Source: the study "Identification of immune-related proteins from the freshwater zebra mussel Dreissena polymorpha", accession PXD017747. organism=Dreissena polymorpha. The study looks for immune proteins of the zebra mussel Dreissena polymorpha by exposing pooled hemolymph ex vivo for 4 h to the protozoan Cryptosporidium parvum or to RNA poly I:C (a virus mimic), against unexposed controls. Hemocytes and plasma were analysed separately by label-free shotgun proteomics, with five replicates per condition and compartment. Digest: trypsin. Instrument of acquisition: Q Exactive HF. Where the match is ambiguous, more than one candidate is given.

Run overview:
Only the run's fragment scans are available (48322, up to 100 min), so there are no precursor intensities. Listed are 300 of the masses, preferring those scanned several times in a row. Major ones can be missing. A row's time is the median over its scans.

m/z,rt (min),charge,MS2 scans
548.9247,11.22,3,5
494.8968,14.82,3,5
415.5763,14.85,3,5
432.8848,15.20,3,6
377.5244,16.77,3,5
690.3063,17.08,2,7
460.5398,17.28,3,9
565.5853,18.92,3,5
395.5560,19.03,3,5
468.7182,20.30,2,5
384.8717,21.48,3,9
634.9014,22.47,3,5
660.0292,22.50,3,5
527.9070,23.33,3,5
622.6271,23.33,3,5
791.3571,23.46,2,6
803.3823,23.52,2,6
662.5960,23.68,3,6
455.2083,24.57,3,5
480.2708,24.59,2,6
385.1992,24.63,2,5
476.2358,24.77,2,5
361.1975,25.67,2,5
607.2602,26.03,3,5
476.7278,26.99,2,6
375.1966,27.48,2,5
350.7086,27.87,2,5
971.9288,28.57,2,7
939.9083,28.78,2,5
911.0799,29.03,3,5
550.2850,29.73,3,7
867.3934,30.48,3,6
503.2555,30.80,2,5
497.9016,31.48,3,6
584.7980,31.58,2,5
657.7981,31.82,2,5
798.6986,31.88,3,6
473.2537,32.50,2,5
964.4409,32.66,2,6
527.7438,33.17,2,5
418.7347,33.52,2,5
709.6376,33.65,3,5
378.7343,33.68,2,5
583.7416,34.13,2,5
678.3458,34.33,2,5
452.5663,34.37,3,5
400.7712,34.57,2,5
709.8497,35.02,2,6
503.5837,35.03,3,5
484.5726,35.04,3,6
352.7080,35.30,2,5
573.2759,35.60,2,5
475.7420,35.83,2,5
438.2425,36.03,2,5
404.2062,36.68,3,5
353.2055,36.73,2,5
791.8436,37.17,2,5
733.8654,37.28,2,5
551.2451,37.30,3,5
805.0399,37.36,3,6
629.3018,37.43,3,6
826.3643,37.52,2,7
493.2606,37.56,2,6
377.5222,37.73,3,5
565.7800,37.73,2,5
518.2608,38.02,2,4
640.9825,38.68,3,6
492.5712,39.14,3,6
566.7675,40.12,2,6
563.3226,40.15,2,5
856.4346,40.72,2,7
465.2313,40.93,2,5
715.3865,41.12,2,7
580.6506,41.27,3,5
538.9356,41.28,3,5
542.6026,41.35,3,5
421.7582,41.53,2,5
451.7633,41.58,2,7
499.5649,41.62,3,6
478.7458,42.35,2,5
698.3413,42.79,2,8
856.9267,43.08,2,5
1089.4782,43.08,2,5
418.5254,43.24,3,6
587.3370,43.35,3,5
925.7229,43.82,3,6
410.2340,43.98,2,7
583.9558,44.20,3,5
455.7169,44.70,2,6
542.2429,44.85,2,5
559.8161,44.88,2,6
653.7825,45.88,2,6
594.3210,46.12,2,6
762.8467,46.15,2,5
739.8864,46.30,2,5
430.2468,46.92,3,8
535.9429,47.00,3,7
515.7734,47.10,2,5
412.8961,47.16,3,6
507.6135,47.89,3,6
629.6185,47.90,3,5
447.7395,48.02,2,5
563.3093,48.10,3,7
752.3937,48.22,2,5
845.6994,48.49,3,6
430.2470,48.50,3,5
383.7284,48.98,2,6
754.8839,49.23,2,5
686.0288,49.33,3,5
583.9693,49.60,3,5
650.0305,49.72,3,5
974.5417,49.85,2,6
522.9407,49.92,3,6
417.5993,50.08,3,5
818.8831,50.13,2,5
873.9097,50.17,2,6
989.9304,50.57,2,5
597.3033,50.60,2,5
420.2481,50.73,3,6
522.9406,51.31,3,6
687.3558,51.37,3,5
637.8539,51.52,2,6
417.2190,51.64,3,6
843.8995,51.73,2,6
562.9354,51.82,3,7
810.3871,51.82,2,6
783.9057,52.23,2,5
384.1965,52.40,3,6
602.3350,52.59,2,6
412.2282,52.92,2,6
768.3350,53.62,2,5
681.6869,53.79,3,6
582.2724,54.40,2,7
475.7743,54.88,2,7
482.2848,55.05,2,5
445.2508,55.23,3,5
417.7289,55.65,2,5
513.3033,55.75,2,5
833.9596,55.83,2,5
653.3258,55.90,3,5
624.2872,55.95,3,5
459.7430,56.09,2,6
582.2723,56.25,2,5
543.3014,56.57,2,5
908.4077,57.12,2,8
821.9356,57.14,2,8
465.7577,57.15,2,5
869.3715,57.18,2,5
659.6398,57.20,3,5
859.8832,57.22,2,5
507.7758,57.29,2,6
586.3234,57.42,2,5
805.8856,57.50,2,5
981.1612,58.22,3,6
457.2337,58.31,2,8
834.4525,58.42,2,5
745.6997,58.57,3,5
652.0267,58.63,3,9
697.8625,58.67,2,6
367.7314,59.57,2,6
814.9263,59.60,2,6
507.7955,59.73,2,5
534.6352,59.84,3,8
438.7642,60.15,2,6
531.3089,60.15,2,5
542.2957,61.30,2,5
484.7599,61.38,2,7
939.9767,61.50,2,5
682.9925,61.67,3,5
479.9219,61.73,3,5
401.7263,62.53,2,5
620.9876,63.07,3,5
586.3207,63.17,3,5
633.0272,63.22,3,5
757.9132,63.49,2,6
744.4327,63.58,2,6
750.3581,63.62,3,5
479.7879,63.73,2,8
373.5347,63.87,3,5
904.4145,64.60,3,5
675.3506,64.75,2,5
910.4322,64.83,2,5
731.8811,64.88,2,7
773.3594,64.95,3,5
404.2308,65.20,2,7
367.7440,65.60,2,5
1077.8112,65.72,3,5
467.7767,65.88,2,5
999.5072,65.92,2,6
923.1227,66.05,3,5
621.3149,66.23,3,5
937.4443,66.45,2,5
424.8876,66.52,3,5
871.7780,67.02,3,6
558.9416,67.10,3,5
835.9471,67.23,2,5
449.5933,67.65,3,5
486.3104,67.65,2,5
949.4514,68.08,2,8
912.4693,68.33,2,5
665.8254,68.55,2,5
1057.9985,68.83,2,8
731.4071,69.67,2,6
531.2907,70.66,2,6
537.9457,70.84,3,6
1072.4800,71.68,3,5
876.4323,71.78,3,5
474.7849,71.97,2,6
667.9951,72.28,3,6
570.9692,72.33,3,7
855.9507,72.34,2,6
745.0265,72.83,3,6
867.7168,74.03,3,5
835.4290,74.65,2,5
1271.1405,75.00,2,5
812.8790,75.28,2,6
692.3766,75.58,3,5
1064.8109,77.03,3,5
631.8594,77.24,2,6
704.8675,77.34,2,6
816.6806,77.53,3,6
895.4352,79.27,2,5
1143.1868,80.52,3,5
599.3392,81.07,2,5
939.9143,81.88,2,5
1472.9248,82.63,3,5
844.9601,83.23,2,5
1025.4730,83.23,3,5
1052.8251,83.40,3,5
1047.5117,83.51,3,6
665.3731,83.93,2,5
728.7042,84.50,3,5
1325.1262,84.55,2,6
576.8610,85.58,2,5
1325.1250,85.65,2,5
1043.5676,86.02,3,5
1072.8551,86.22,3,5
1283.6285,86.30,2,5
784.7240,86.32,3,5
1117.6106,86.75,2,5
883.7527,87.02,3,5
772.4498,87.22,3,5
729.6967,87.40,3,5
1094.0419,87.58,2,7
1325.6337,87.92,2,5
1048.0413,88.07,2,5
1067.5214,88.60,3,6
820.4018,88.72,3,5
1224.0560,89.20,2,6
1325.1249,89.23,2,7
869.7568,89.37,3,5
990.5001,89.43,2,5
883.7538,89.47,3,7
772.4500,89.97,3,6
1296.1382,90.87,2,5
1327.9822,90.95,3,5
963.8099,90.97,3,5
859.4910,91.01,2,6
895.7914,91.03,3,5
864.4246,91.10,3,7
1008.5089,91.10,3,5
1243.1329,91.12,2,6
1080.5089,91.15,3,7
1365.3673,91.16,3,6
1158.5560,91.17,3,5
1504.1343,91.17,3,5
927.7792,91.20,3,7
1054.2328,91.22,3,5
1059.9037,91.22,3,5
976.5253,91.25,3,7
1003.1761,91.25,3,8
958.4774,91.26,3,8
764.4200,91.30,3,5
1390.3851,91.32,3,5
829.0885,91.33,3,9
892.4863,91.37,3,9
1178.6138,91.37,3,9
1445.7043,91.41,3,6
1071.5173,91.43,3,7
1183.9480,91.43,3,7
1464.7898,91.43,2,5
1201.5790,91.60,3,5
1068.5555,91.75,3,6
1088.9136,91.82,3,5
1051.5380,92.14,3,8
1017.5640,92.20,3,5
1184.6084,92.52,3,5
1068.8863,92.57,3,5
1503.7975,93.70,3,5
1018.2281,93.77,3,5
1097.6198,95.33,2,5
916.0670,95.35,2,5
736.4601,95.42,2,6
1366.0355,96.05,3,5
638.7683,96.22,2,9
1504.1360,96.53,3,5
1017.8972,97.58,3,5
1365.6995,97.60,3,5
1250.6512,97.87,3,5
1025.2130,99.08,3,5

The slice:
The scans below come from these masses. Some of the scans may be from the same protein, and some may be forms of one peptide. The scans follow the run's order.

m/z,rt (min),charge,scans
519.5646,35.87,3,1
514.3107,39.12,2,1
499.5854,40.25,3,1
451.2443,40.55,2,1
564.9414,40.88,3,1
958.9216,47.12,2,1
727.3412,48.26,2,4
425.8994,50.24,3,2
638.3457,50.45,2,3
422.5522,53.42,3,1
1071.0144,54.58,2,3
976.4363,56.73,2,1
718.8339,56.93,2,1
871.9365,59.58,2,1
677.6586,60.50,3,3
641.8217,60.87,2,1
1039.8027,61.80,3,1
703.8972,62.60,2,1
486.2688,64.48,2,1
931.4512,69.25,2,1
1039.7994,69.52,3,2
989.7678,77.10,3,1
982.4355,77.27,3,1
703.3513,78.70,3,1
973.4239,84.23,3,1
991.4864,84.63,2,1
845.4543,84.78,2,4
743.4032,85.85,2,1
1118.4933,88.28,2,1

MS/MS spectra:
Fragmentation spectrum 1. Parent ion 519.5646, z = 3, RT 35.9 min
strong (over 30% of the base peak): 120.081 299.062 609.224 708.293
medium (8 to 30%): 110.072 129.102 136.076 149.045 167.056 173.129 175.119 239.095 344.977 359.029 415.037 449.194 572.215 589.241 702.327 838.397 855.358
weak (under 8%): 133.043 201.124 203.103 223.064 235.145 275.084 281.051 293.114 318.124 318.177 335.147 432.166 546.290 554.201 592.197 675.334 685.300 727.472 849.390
Matches:
  KEGC[Carbamidomethyl]NLFVC[Carbamidomethyl]NC[Carbamidomethyl]R (99%)
Source protein: Uncharacterized protein (DPMN_031328, A0A9D4M2D1)
What each peak is:
120.081 Imm-F
609.224 y4
708.293 y5
855.358 y6
589.241 b5
702.327 b6
449.194 y3
175.119 y1
572.215 b5-NH3
133.043 Imm-C(cam)
849.390 b7
685.300 b6-NH3
592.197 y4-NH3
335.147 y2
318.124 y2-NH3
432.166 y3-NH3
Likely also present: TVYELDGNK (2+), giving b2 201.124, y3 318.177, y5 546.290, y6 675.334, y7 838.397

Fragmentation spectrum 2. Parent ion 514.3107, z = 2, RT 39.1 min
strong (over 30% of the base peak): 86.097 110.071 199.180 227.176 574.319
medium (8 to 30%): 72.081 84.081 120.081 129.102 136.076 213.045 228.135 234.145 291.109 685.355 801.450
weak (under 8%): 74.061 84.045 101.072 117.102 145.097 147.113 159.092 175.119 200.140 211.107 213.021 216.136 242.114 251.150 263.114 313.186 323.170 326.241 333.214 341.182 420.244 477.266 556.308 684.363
Matches:
  LIVQPGSVSK (99%)
Source protein: ABC transmembrane type-1 domain-containing protein (DPMN_022706, A0A9D4NKT4)
What each peak is:
86.097 Imm-L/I
199.180 a2
574.319 y6
227.176 b2
129.102 y1-H2O
72.081 Imm-V
84.081 Imm-K-NH3
801.450 y8
234.145 y2
685.355 y7-NH3
228.135 internal VQ
556.308 y6-H2O
147.113 y1
684.363 y7-H2O
477.266 y5
341.182 internal PGSV
420.244 y4
200.140 internal VQ-CO
101.072 Imm-Q
242.114 internal PGS
216.136 y2-H2O
84.045 Imm-Q-NH3
326.241 b3
333.214 y3

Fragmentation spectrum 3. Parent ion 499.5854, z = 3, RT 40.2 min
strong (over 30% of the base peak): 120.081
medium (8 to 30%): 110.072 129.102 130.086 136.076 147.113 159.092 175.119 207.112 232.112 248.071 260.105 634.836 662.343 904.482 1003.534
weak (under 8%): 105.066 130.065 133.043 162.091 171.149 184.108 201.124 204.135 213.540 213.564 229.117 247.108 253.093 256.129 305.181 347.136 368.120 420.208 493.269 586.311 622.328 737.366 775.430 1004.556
Matches:
  FSC[Carbamidomethyl]VVEINKDTGK (99%)
Source protein: Peptidase S9 prolyl oligopeptidase catalytic domain-containing protein (DPMN_096337, A0A9D4R4M7)
What each peak is:
120.081 Imm-F
129.102 y1-H2O
232.112 internal C[Carbamidomethyl]V-CO
207.112 a2
147.113 y1
248.071 internal SC[Carbamidomethyl]
1003.534 y9
130.086 y1-NH3
260.105 internal C[Carbamidomethyl]V
662.343 y6
904.482 y8
133.043 Imm-C(cam)
305.181 y3
775.430 y7
420.208 y4
493.269 y9-H2O²⁺
204.135 y2
347.136 internal SC[Carbamidomethyl]V
229.117 internal VE
201.124 internal VE-CO

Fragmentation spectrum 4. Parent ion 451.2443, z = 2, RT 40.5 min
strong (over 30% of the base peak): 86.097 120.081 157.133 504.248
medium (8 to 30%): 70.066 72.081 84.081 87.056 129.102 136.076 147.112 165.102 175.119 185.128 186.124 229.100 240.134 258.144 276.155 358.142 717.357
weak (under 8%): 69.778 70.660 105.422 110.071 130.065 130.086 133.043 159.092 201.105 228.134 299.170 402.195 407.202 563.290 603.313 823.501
Matches:
  ALNVPMEK (99%)
Source protein: FAD-binding PCMH-type domain-containing protein (DPMN_056899, A0A9D4HU16)
What each peak is:
86.097 Imm-L/I
157.133 a2
504.248 y4
84.081 Imm-K-NH3
70.066 Imm-P
185.128 b2
72.081 Imm-V
129.102 y1-H2O
358.142 internal PME
258.144 y2-H2O
276.155 y2
229.100 internal PM
717.357 y6
87.056 Imm-N
147.112 y1
130.086 y1-NH3
299.170 b3
228.134 internal LN
201.105 internal PM-CO
603.313 y5

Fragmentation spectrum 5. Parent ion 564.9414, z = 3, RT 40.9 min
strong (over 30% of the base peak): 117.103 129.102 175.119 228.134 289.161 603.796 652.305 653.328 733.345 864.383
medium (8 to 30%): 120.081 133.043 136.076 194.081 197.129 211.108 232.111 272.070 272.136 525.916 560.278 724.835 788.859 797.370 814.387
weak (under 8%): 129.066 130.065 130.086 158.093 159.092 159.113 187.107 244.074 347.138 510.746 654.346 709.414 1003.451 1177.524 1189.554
Matches:
  VQC[Carbamidomethyl]VSVRPDSFENR (99%)
Source protein: MYG1 (DPMN_000785, A0A9D4RSG2)
What each peak is:
733.345 y12²⁺
603.796 y10²⁺
653.328 y11²⁺
289.161 y2
175.119 y1
864.383 y7
652.305 y5
228.134 b2
120.081 Imm-F
211.108 b2-NH3
788.859 y13-NH3²⁺
797.370 y13²⁺
724.835 y12-NH3²⁺
272.136 y2-NH3
133.043 Imm-C(cam)
560.278 y9²⁺
158.093 y1-NH3
1189.554 y10-NH3
159.113 internal VS-CO
510.746 y8²⁺
347.138 internal C[Carbamidomethyl]VS
1003.451 y8-NH3
187.107 internal VS

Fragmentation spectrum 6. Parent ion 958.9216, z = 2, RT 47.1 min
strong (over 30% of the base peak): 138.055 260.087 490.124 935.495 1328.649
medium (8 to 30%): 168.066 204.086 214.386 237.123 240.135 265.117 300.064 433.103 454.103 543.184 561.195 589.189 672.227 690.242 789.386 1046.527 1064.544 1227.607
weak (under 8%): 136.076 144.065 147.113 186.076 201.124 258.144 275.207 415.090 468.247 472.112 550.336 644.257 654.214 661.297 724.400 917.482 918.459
Matches:
  C[Pyro-carbamidomethyl]SSDGVTYEPNSSFQKK (70%)
Source protein: Uncharacterized protein (DPMN_031328, A0A9D4M2D1), if the peptide is right
What each peak is:
935.495 y8
490.124 b5
1328.649 y11
260.087 internal SDG
1227.607 y10
672.227 b7-H2O
1064.544 y9
690.242 b7
561.195 a6
433.103 b4
589.189 b6
300.064 b3-H2O
1046.527 y9-H2O
237.123 internal TY-CO
265.117 internal TY
240.135 internal GVT-H2O
468.247 y8²⁺
550.336 y4
258.144 internal GVT
415.090 b4-H2O
147.113 y1
918.459 y8-NH3
472.112 b5-H2O
661.297 internal PNSSFQ
917.482 y8-H2O
724.400 y6
201.124 internal VT
275.207 y2
136.076 Imm-Y

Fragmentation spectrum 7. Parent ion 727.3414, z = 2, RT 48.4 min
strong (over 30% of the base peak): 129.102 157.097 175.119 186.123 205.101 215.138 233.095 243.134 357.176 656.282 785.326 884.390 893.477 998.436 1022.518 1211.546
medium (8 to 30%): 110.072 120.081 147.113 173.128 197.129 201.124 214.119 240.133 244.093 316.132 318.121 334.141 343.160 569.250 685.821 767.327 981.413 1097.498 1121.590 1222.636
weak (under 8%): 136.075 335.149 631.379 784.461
Matches:
  IENVNVESYAC[Carbamidomethyl]R (99%)
Source protein: FAD-binding PCMH-type domain-containing protein (DPMN_056899, A0A9D4HU16)
What each peak is:
998.436 y8
785.326 y6
243.134 b2
357.176 b3
215.138 a2
656.282 y5
884.390 y7
1211.546 y10
175.119 y1
186.123 internal NV-CO
1097.498 y9
214.119 internal NV
981.413 y8-NH3
244.093 internal EN
569.250 y4
343.160 internal ENV
318.121 y2-NH3
136.075 Imm-Y
335.149 y2

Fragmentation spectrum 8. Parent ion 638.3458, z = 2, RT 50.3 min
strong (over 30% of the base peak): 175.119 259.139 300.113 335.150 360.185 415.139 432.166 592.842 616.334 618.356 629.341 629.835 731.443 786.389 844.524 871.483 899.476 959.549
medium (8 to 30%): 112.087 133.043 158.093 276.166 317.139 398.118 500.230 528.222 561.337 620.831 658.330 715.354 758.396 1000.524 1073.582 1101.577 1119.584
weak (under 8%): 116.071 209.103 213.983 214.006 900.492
Matches:
  C[Carbamidomethyl]RDIIGALTTR (99%)
Source protein: Uncharacterized protein (DPMN_037633, A0A9D4MFQ2)
What each peak is:
175.119 y1
618.356 y6
959.549 y9
415.139 b3-NH3
731.443 y7
844.524 y8
786.389 b7
629.835 p-NH3²⁺
432.166 b3
899.476 b8
300.113 b2-NH3
629.341 p-H2O²⁺
871.483 a8
259.139 y2-NH3
360.185 y3-NH3
317.139 b2
528.222 b4-NH3
158.093 y1-NH3
133.043 a1
1073.582 a10
1101.577 b10
658.330 b5
276.166 y2
112.087 Imm-R-NH3
715.354 b6
758.396 a7
1000.524 b9
561.337 y5

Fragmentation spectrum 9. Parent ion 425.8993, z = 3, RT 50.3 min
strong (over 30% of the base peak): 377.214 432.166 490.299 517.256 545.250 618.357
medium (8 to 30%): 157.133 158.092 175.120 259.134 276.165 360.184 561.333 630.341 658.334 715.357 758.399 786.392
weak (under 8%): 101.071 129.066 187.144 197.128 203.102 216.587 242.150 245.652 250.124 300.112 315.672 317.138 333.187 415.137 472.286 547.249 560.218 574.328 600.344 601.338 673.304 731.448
Same neutral mass as scan 8, at another charge and at about the same time. Shared peaks include that scan's b5, b6, b7, y1, y2, y5, y6 and y7.
Matches:
  C[Carbamidomethyl]RDIIGALTTR (99%)
Source protein: Uncharacterized protein (DPMN_037633, A0A9D4MFQ2)
What each peak is:
432.166 b3
545.250 b4
618.357 y6
377.214 y3
490.299 y4
517.256 a4
175.120 y1
715.357 b6
786.392 b7
276.165 y2
758.399 a7
360.184 y3-NH3
561.333 y5
630.341 a5
658.334 b5
158.092 y1-NH3
101.071 internal GA-CO
600.344 y6-H2O
472.286 y4-H2O
203.102 internal TT
129.066 internal GA
317.138 b2
216.587 b3²⁺
242.150 internal IGA
415.137 b3-NH3
300.112 b2-NH3
245.652 y4²⁺
731.448 y7

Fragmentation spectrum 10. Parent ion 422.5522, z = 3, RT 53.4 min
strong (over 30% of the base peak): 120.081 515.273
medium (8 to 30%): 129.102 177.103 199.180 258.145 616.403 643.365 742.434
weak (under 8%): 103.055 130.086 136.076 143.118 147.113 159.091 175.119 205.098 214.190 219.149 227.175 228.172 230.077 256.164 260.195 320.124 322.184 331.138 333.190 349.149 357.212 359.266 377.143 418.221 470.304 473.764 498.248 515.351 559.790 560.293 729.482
Matches:
  FGDGFVKPGWR (99%)
Source protein: Uncharacterized protein (DPMN_095519, A0A9D4L7J0)
What each peak is:
120.081 Imm-F
515.273 y4
643.365 y5
258.145 y4²⁺
742.434 y6
177.103 a2
175.119 y1
349.149 a4
498.248 y4-NH3
159.091 Imm-W
205.098 b2
473.764 y8²⁺
320.124 b3
228.172 internal VK
560.293 y10²⁺ 13C
418.221 y3
559.790 y10²⁺
377.143 b4
322.184 y5²⁺
230.077 internal GDG

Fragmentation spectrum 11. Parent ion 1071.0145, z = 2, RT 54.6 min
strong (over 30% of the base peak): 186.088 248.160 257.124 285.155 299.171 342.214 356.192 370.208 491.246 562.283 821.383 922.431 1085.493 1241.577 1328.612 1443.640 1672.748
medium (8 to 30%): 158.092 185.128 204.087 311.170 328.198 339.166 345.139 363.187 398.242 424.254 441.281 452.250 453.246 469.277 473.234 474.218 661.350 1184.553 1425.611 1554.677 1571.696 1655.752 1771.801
Matches: no reliable match

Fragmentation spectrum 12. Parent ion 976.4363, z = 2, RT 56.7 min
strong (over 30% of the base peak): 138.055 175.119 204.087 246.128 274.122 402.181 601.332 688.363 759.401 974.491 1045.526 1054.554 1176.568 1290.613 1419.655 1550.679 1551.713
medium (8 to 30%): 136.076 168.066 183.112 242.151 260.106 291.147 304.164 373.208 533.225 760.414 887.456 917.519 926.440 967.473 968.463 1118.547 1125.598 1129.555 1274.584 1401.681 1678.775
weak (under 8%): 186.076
Matches:
  C[Carbamidomethyl]LQMENMASQASPSIER (99%)
Source protein: Uncharacterized protein (DPMN_108185, A0A9D4K8L4)
What each peak is:
1045.526 y10
402.181 b3
246.128 a2
974.491 y9
601.332 y5
1290.613 y12
1419.655 y13
688.363 y6
274.122 b2
1176.568 y11
175.119 y1
759.401 y7
887.456 y8
304.164 y2
533.225 b4
242.151 internal LQ
260.106 internal QM

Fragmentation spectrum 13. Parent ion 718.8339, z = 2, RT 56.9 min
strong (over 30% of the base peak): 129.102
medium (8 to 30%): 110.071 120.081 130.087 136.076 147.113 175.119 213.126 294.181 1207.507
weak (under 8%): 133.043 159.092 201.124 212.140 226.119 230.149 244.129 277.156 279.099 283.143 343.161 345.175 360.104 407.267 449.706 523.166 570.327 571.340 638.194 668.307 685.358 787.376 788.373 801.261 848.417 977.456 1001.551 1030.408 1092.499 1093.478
Matches:
  TKDDEYDYLFK (99%)
Source protein: Ras-related protein Rab-11A (DPMN_038394, A0A9D4MGM6)
What each peak is:
129.102 y1-H2O
120.081 Imm-F
136.076 Imm-Y
147.113 y1
1207.507 y9
294.181 y2
213.126 b2-NH3
130.087 y1-NH3
570.327 y4
230.149 b2
345.175 b3
360.104 internal DDE
668.307 y10²⁺
407.267 y3
279.099 internal YD
848.417 y6
977.456 y7
277.156 y2-NH3
523.166 internal DDEY
212.140 b2-H2O
685.358 y5
1092.499 y8
244.129 internal KD
1030.408 b8

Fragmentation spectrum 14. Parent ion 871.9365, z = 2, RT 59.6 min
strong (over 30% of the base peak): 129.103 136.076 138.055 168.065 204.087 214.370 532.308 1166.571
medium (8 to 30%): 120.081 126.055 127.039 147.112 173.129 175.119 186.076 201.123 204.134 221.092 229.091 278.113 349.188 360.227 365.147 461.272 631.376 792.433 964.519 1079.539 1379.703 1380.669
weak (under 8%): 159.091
Matches:
  ISYGGVSDTTMVATGVGK (99%)
Source protein: FAD-binding PCMH-type domain-containing protein (DPMN_056899, A0A9D4HU16)
What each peak is:
136.076 Imm-Y
1166.571 y12
129.103 y1-H2O
532.308 y6
360.227 y4
204.134 y2
278.113 internal YGG
1079.539 y11
461.272 y5
631.376 y7
964.519 y10
147.112 y1
173.129 a2
201.123 b2
365.147 internal SYGG
221.092 internal YG

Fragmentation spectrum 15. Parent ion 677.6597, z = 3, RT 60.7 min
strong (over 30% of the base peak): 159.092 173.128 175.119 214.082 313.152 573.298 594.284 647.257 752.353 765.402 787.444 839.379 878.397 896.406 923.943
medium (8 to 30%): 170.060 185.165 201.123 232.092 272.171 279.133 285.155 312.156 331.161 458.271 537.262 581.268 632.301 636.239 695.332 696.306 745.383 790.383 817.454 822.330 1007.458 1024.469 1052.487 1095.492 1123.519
Matches:
  SGSVIESLYAQGSGTGSSSTR (99%)
Source protein: Uncharacterized protein (DPMN_031328, A0A9D4M2D1)
What each peak is:
896.406 y10
594.284 y6
752.353 y8
173.128 internal SL-CO
175.119 y1
839.379 y9
313.152 b4-H2O
214.082 b3-H2O
878.397 y10-H2O
1095.492 y12
232.092 b3
537.262 y5
331.161 b4
201.123 internal SL
695.332 y7
1024.469 y11

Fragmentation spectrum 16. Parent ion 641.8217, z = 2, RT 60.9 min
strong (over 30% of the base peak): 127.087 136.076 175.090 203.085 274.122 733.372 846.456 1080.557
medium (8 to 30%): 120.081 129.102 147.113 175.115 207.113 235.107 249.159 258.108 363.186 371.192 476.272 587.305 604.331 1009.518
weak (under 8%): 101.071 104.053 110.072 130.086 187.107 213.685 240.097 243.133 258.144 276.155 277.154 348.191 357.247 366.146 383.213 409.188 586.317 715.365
Matches:
  AMAYLEQLSEK (99%)
Source protein: ABC transmembrane type-1 domain-containing protein (DPMN_022706, A0A9D4NKT4)
What each peak is:
175.090 a2
203.085 b2
846.456 y7
136.076 Imm-Y
274.122 b3
1080.557 y9
733.372 y6
363.186 y3
1009.518 y8
207.113 internal AY-CO
129.102 y1-H2O
235.107 internal AY
476.272 y4
147.113 y1
371.192 internal LEQ
604.331 y5
258.108 internal EQ
587.305 y5-NH3
249.159 internal YL-CO
715.365 y6-H2O
348.191 internal AYL
104.053 Imm-M
258.144 y2-H2O
101.071 Imm-Q
243.133 internal LE
277.154 internal YL
586.317 y5-H2O
240.097 internal EQ-H2O
130.086 y1-NH3
366.146 internal MAY
276.155 y2

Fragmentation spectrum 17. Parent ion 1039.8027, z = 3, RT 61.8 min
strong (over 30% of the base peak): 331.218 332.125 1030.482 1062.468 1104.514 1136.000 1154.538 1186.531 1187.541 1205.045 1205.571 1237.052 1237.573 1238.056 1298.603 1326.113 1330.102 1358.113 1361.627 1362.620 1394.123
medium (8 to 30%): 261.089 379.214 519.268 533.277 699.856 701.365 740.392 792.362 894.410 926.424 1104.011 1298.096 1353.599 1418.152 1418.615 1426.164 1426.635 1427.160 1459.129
Matches:
  AMEAGGQTTFC[Carbamidomethyl]LQM[Oxidation]ENMASQASPSIERR (45%)
  AMEAGGQTTFC[Carbamidomethyl]LQMENM[Oxidation]ASQASPSIERR (45%)
Same sequence; the site is what is uncertain.
Source protein: Uncharacterized protein (DPMN_108185, A0A9D4K8L4)
What each peak is (best match):
332.125 b3
1154.538 y20-CH4SO²⁺
1358.113 y24²⁺
331.218 y2
1104.514 y19-CH4SO²⁺ 13C
1136.000 y19²⁺
1186.531 y20²⁺
1062.468 y18²⁺
1237.052 y21²⁺
1030.482 y18-CH4SO²⁺
1104.011 y19-CH4SO²⁺
379.214 y6²⁺
740.392 y6-NH3

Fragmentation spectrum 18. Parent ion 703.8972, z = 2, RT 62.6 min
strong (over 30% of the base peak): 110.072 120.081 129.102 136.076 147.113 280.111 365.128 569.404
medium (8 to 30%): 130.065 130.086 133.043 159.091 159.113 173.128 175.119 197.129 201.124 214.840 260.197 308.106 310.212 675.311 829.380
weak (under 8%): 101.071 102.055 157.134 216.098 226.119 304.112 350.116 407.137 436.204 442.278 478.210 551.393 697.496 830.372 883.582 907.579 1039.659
Matches: not identified

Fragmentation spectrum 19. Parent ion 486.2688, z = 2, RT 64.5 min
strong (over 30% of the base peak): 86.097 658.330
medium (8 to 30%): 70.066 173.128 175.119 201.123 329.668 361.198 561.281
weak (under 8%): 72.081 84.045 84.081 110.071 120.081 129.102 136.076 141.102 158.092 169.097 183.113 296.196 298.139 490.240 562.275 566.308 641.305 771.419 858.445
Matches:
  LSLPAEWR (99%)
Source protein: MYG1 (DPMN_000785, A0A9D4RSG2)
What each peak is:
86.097 Imm-L/I
658.330 y5
329.668 y5²⁺
361.198 y2
70.066 Imm-P
201.123 b2
561.281 y4
173.128 a2
175.119 y1
858.445 y7
771.419 y6
183.113 b2-H2O
490.240 y3
298.139 internal PAE
296.196 b3-H2O
641.305 y5-NH3
169.097 internal PA
141.102 internal PA-CO
158.092 y1-NH3
84.045 Imm-E-H2O

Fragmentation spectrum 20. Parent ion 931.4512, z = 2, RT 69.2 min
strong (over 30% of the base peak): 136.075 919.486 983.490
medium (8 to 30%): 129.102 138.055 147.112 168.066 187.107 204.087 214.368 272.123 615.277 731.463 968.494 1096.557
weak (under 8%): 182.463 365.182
Matches:
  DVGYTETIPGTLSYM[Oxidation]AK (90%)
Source protein: ABC transmembrane type-1 domain-containing protein (DPMN_022706, A0A9D4NKT4)
What each peak is:
983.490 y9
919.486 y9-CH4SO
136.075 Imm-Y
187.107 a2
272.123 b3
129.102 y1-H2O
1096.557 y10
147.112 y1
615.277 y5
365.182 y3

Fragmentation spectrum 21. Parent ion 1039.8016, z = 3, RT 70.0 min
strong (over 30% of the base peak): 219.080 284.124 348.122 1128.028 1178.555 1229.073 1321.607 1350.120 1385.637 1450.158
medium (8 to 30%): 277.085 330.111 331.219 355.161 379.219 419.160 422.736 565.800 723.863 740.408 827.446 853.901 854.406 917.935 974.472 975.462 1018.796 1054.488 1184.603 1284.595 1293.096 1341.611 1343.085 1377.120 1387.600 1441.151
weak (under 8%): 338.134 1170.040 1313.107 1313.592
Matches:
  AM[Oxidation]EAGGQTTFC[Carbamidomethyl]LQMENMASQASPSIERR (99%)
Source protein: Uncharacterized protein (DPMN_108185, A0A9D4K8L4)
What each peak is:
1350.120 y24²⁺
348.122 b3
219.080 b2
1229.073 y21²⁺
1450.158 y26²⁺
1385.637 y25²⁺
1178.555 y20²⁺
1128.028 y19²⁺
1321.607 y23²⁺
284.124 b3-CH4SO
1054.488 y18²⁺
331.219 y2
1341.611 y24-NH3²⁺
355.161 b4-CH4SO
277.085 internal M[Oxidation]E
1441.151 y26-H2O²⁺
419.160 b4
1293.096 y22²⁺
740.408 y6-NH3
379.219 y6²⁺
974.472 y17²⁺
723.863 y13²⁺
854.406 y15²⁺ 13C
1284.595 y22-NH3²⁺
917.935 y16²⁺
1377.120 y25-NH3²⁺
853.901 y15²⁺
330.111 b3-H2O
565.800 y10²⁺
1184.603 y11-NH3
422.736 y7²⁺
1313.107 y23-NH3²⁺
1170.040 y20-NH3²⁺

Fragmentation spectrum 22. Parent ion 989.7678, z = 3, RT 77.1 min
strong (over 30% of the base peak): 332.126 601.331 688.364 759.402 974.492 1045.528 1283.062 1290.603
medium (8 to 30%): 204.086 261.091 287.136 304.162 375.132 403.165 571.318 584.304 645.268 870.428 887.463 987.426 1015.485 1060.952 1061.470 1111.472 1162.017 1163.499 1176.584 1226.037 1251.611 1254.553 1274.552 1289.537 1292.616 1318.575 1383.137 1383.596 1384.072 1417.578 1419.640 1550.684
Matches: none found

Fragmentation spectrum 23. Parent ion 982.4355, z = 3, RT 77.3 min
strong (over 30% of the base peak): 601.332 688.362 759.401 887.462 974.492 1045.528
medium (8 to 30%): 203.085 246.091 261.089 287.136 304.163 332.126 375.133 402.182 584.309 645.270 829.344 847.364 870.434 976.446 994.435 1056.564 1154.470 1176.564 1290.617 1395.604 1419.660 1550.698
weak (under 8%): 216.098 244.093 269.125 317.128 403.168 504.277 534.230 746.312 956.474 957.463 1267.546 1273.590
Relative to scan 12, the neutral mass is about 993.43 Da heavier. Shared peaks include scan 12's y6, y7, y8, y9, y10, y11, y12 and y13. Moved by the same mass: scan 12's b2 to 1267.546 (b12 here), b3 to 1395.604 (b13 here).
Matches:
  AMEAGGQTTFC[Carbamidomethyl]LQMENMASQASPSIER (99%)
Source protein: Uncharacterized protein (DPMN_108185, A0A9D4K8L4)
What each peak is:
974.492 y9
601.332 y5
688.362 y6
1045.528 y10
759.401 y7
887.462 y8
1290.617 y12
332.126 b3
203.085 b2
304.163 y2
1176.564 y11
1419.660 y13
645.270 b7
375.133 internal MEN
1550.698 y14
976.446 y17²⁺
261.089 internal ME
402.182 internal C[Carbamidomethyl]LQ
829.344 b9-H2O
584.309 y5-NH3
1395.604 b13
287.136 y2-NH3
1154.470 b11
847.364 b9
994.435 b10
870.434 y8-NH3
246.091 internal NM
403.168 b4
216.098 internal SQ
244.093 internal EN
746.312 b8
1273.590 y12-NH3
957.463 y9-NH3
1267.546 b12
504.277 y4
317.128 internal NMA
956.474 y9-H2O

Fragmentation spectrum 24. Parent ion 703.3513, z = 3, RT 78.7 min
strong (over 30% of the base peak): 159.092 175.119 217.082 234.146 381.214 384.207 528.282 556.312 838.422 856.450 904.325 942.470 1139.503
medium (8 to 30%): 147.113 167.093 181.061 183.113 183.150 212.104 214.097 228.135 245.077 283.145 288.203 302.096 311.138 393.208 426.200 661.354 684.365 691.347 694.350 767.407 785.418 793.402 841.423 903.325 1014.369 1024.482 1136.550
Matches:
  KAENIQTALDGEFYFFSK (99%)
Source protein: Peptidase S9 prolyl oligopeptidase catalytic domain-containing protein (DPMN_096337, A0A9D4R4M7)
What each peak is:
381.214 y3
838.422 y6
528.282 y4
384.207 b7-H2O²⁺
856.450 b8
1139.503 y9
556.312 b5
234.146 y2
1024.482 y8
691.347 y5
767.407 b7-H2O
147.113 y1
311.138 internal FY
302.096 internal DGE
283.145 internal FY-CO
684.365 b6
426.200 b4-NH3
393.208 b7²⁺
785.418 b7
228.135 internal NI
183.113 b2-NH3

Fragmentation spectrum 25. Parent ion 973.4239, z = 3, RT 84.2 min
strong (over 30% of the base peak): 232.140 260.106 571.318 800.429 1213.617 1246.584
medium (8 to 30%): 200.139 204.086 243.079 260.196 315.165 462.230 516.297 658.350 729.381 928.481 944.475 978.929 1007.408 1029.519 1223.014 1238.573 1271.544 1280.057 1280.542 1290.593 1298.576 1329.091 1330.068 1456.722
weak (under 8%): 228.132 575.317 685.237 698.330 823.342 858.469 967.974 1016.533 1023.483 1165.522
Matches: no reliable match

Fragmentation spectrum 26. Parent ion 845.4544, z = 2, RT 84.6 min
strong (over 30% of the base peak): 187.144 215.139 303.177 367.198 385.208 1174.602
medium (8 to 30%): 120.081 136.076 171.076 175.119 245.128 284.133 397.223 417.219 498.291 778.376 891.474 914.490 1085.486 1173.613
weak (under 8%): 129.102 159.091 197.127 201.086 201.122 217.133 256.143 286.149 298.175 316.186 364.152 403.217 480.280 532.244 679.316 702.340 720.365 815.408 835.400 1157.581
Matches:
  TITSIPWIVFNN[Deamidated]QR (70%)
  TITSIPWIVFN[Deamidated]NQR (30%)
Same sequence; the site is what is uncertain.
Source protein: Uncharacterized protein (DPMN_037633, A0A9D4MFQ2)
What each peak is (best match):
1174.602 y9
303.177 y2
215.139 b2
187.144 a2
385.208 b4-H2O
120.081 Imm-F
175.119 y1
891.474 y7
778.376 y6
397.223 internal IPW
498.291 b5-H2O
316.186 b3
679.316 y5
1157.581 y9-NH3
532.244 y4
201.122 internal SI
197.127 b2-H2O
403.217 b4
286.149 y2-NH3
298.175 b3-H2O
159.091 Imm-W

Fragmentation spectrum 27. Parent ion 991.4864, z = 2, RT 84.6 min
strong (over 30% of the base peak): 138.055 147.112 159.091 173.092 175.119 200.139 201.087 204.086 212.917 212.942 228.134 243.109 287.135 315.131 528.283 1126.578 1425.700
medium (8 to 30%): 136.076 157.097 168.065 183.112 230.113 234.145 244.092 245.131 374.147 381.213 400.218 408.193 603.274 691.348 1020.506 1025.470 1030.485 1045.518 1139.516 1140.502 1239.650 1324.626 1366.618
Matches:
  AENIQTALDGEFYFFSK as its M+2 isotope (90%)
Source protein: Peptidase S9 prolyl oligopeptidase catalytic domain-containing protein (DPMN_096337, A0A9D4R4M7)
What each peak is:
315.131 b3
201.087 b2
287.135 a3
147.112 y1
528.283 y4
173.092 a2
691.348 y5
234.145 y2
136.076 Imm-Y
381.213 y3
1139.516 y9

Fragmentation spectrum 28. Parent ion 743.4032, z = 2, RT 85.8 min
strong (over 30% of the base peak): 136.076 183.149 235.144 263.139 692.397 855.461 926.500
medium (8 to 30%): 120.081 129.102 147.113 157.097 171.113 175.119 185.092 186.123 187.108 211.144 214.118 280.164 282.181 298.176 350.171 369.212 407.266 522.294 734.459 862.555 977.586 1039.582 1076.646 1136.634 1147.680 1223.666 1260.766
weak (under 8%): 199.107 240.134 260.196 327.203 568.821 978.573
Matches:
  YVSPIAYGLDFLK (99%)
Source protein: ABC transmembrane type-1 domain-containing protein (DPMN_022706, A0A9D4NKT4)
What each peak is:
235.144 a2
136.076 Imm-Y
926.500 y8
263.139 b2
183.149 internal PI-CO
855.461 y7
692.397 y6
1136.634 y10
1223.666 y11
211.144 internal PI
1039.582 y9
185.092 internal SP
129.102 y1-H2O
298.176 internal SPI
369.212 internal SPIA
157.097 internal SP-CO
407.266 y3
350.171 b3
282.181 internal PIA
187.108 internal VS
522.294 y4
120.081 Imm-F
147.113 y1
280.164 internal SPI-H2O
171.113 internal GL
568.821 y10²⁺
260.196 y2

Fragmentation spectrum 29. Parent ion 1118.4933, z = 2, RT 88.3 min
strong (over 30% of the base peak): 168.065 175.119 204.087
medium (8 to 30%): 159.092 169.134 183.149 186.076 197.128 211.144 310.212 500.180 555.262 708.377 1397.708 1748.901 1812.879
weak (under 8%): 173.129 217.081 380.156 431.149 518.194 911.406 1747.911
Matches: unassigned

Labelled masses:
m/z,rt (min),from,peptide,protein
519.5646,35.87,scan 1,KEGC[Carbamidomethyl]NLFVC[Carbamidomethyl]NC[Carbamidomethyl]R,Uncharacterized protein (A0A9D4M2D1)
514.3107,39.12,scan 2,LIVQPGSVSK,ABC transmembrane type-1 domain-containing protein (A0A9D4NKT4)
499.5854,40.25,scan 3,FSC[Carbamidomethyl]VVEINKDTGK,Peptidase S9 prolyl oligopeptidase catalytic domain-containing protein (A0A9D4R4M7)
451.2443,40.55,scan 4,ALNVPMEK,FAD-binding PCMH-type domain-containing protein (A0A9D4HU16)
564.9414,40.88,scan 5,VQC[Carbamidomethyl]VSVRPDSFENR,MYG1 (A0A9D4RSG2)
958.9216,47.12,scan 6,C[Pyro-carbamidomethyl]SSDGVTYEPNSSFQKK (uncertain),"Uncharacterized protein (A0A9D4M2D1), if the peptide is right"
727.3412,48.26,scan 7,IENVNVESYAC[Carbamidomethyl]R,FAD-binding PCMH-type domain-containing protein (A0A9D4HU16)
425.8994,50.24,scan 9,C[Carbamidomethyl]RDIIGALTTR,Uncharacterized protein (A0A9D4MFQ2)
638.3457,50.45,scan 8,C[Carbamidomethyl]RDIIGALTTR,Uncharacterized protein (A0A9D4MFQ2)
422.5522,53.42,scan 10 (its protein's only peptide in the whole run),FGDGFVKPGWR,Uncharacterized protein (A0A9D4L7J0) (rests on one peptide)
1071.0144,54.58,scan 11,unknown,-
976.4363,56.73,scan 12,C[Carbamidomethyl]LQMENMASQASPSIER,Uncharacterized protein (A0A9D4K8L4)
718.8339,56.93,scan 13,TKDDEYDYLFK,Ras-related protein Rab-11A (A0A9D4MGM6)
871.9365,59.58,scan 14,ISYGGVSDTTMVATGVGK,FAD-binding PCMH-type domain-containing protein (A0A9D4HU16)
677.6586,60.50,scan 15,SGSVIESLYAQGSGTGSSSTR,Uncharacterized protein (A0A9D4M2D1)
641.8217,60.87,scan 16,AMAYLEQLSEK,ABC transmembrane type-1 domain-containing protein (A0A9D4NKT4)
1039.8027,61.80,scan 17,AMEAGGQTTFC[Carbamidomethyl]LQM[Oxidation]ENMASQASPSIERR (site uncertain),Uncharacterized protein (A0A9D4K8L4)
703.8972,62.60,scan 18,unknown,-
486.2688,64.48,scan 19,LSLPAEWR,MYG1 (A0A9D4RSG2)
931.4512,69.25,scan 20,DVGYTETIPGTLSYM[Oxidation]AK,ABC transmembrane type-1 domain-containing protein (A0A9D4NKT4)
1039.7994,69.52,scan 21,AM[Oxidation]EAGGQTTFC[Carbamidomethyl]LQMENMASQASPSIERR,Uncharacterized protein (A0A9D4K8L4)
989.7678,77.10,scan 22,unknown,-
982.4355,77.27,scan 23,AMEAGGQTTFC[Carbamidomethyl]LQMENMASQASPSIER,Uncharacterized protein (A0A9D4K8L4)
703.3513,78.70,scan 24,KAENIQTALDGEFYFFSK,Peptidase S9 prolyl oligopeptidase catalytic domain-containing protein (A0A9D4R4M7)
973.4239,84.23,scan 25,unknown,-
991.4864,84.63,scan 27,AENIQTALDGEFYFFSK as its M+2 isotope,Peptidase S9 prolyl oligopeptidase catalytic domain-containing protein (A0A9D4R4M7)
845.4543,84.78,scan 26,TITSIPWIVFNN[Deamidated]QR (site uncertain),Uncharacterized protein (A0A9D4MFQ2)
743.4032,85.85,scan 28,YVSPIAYGLDFLK,ABC transmembrane type-1 domain-containing protein (A0A9D4NKT4)
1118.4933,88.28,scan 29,unknown,-

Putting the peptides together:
- Scans 1 and 15: 2 peptides of Uncharacterized protein (DPMN_031328, A0A9D4M2D1). These scans cover residues 9-29 and 54-65 of its 179 residues. Scan 6 may belong here too.
- Scans 2, 16, 20 and 28: 4 peptides of ABC transmembrane type-1 domain-containing protein (DPMN_022706, A0A9D4NKT4). These scans cover residues 268-277, 653-665, 729-745 and 807-817 of its 1374 residues.
- Scans 3, 24 and 27: 3 peptides of Peptidase S9 prolyl oligopeptidase catalytic domain-containing protein (DPMN_096337, A0A9D4R4M7). These scans cover residues 352-364 and 623-640 of its 659 residues.
- Scans 4, 7 and 14: 3 peptides of FAD-binding PCMH-type domain-containing protein (DPMN_056899, A0A9D4HU16). These scans cover residues 276-293, 684-695 and 846-853 of its 1110 residues.
- Scans 5 and 19: 2 peptides of MYG1 (DPMN_000785, A0A9D4RSG2). These scans cover residues 83-104 of its 154 residues.
- Scans 8, 9 and 26: 2 peptides of Uncharacterized protein (DPMN_037633, A0A9D4MFQ2). These scans cover residues 78-102 of its 134 residues.
- Scans 12, 17, 21 and 23: 3 peptides of Uncharacterized protein (DPMN_108185, A0A9D4K8L4). These scans cover residues 4-31 of its 67 residues.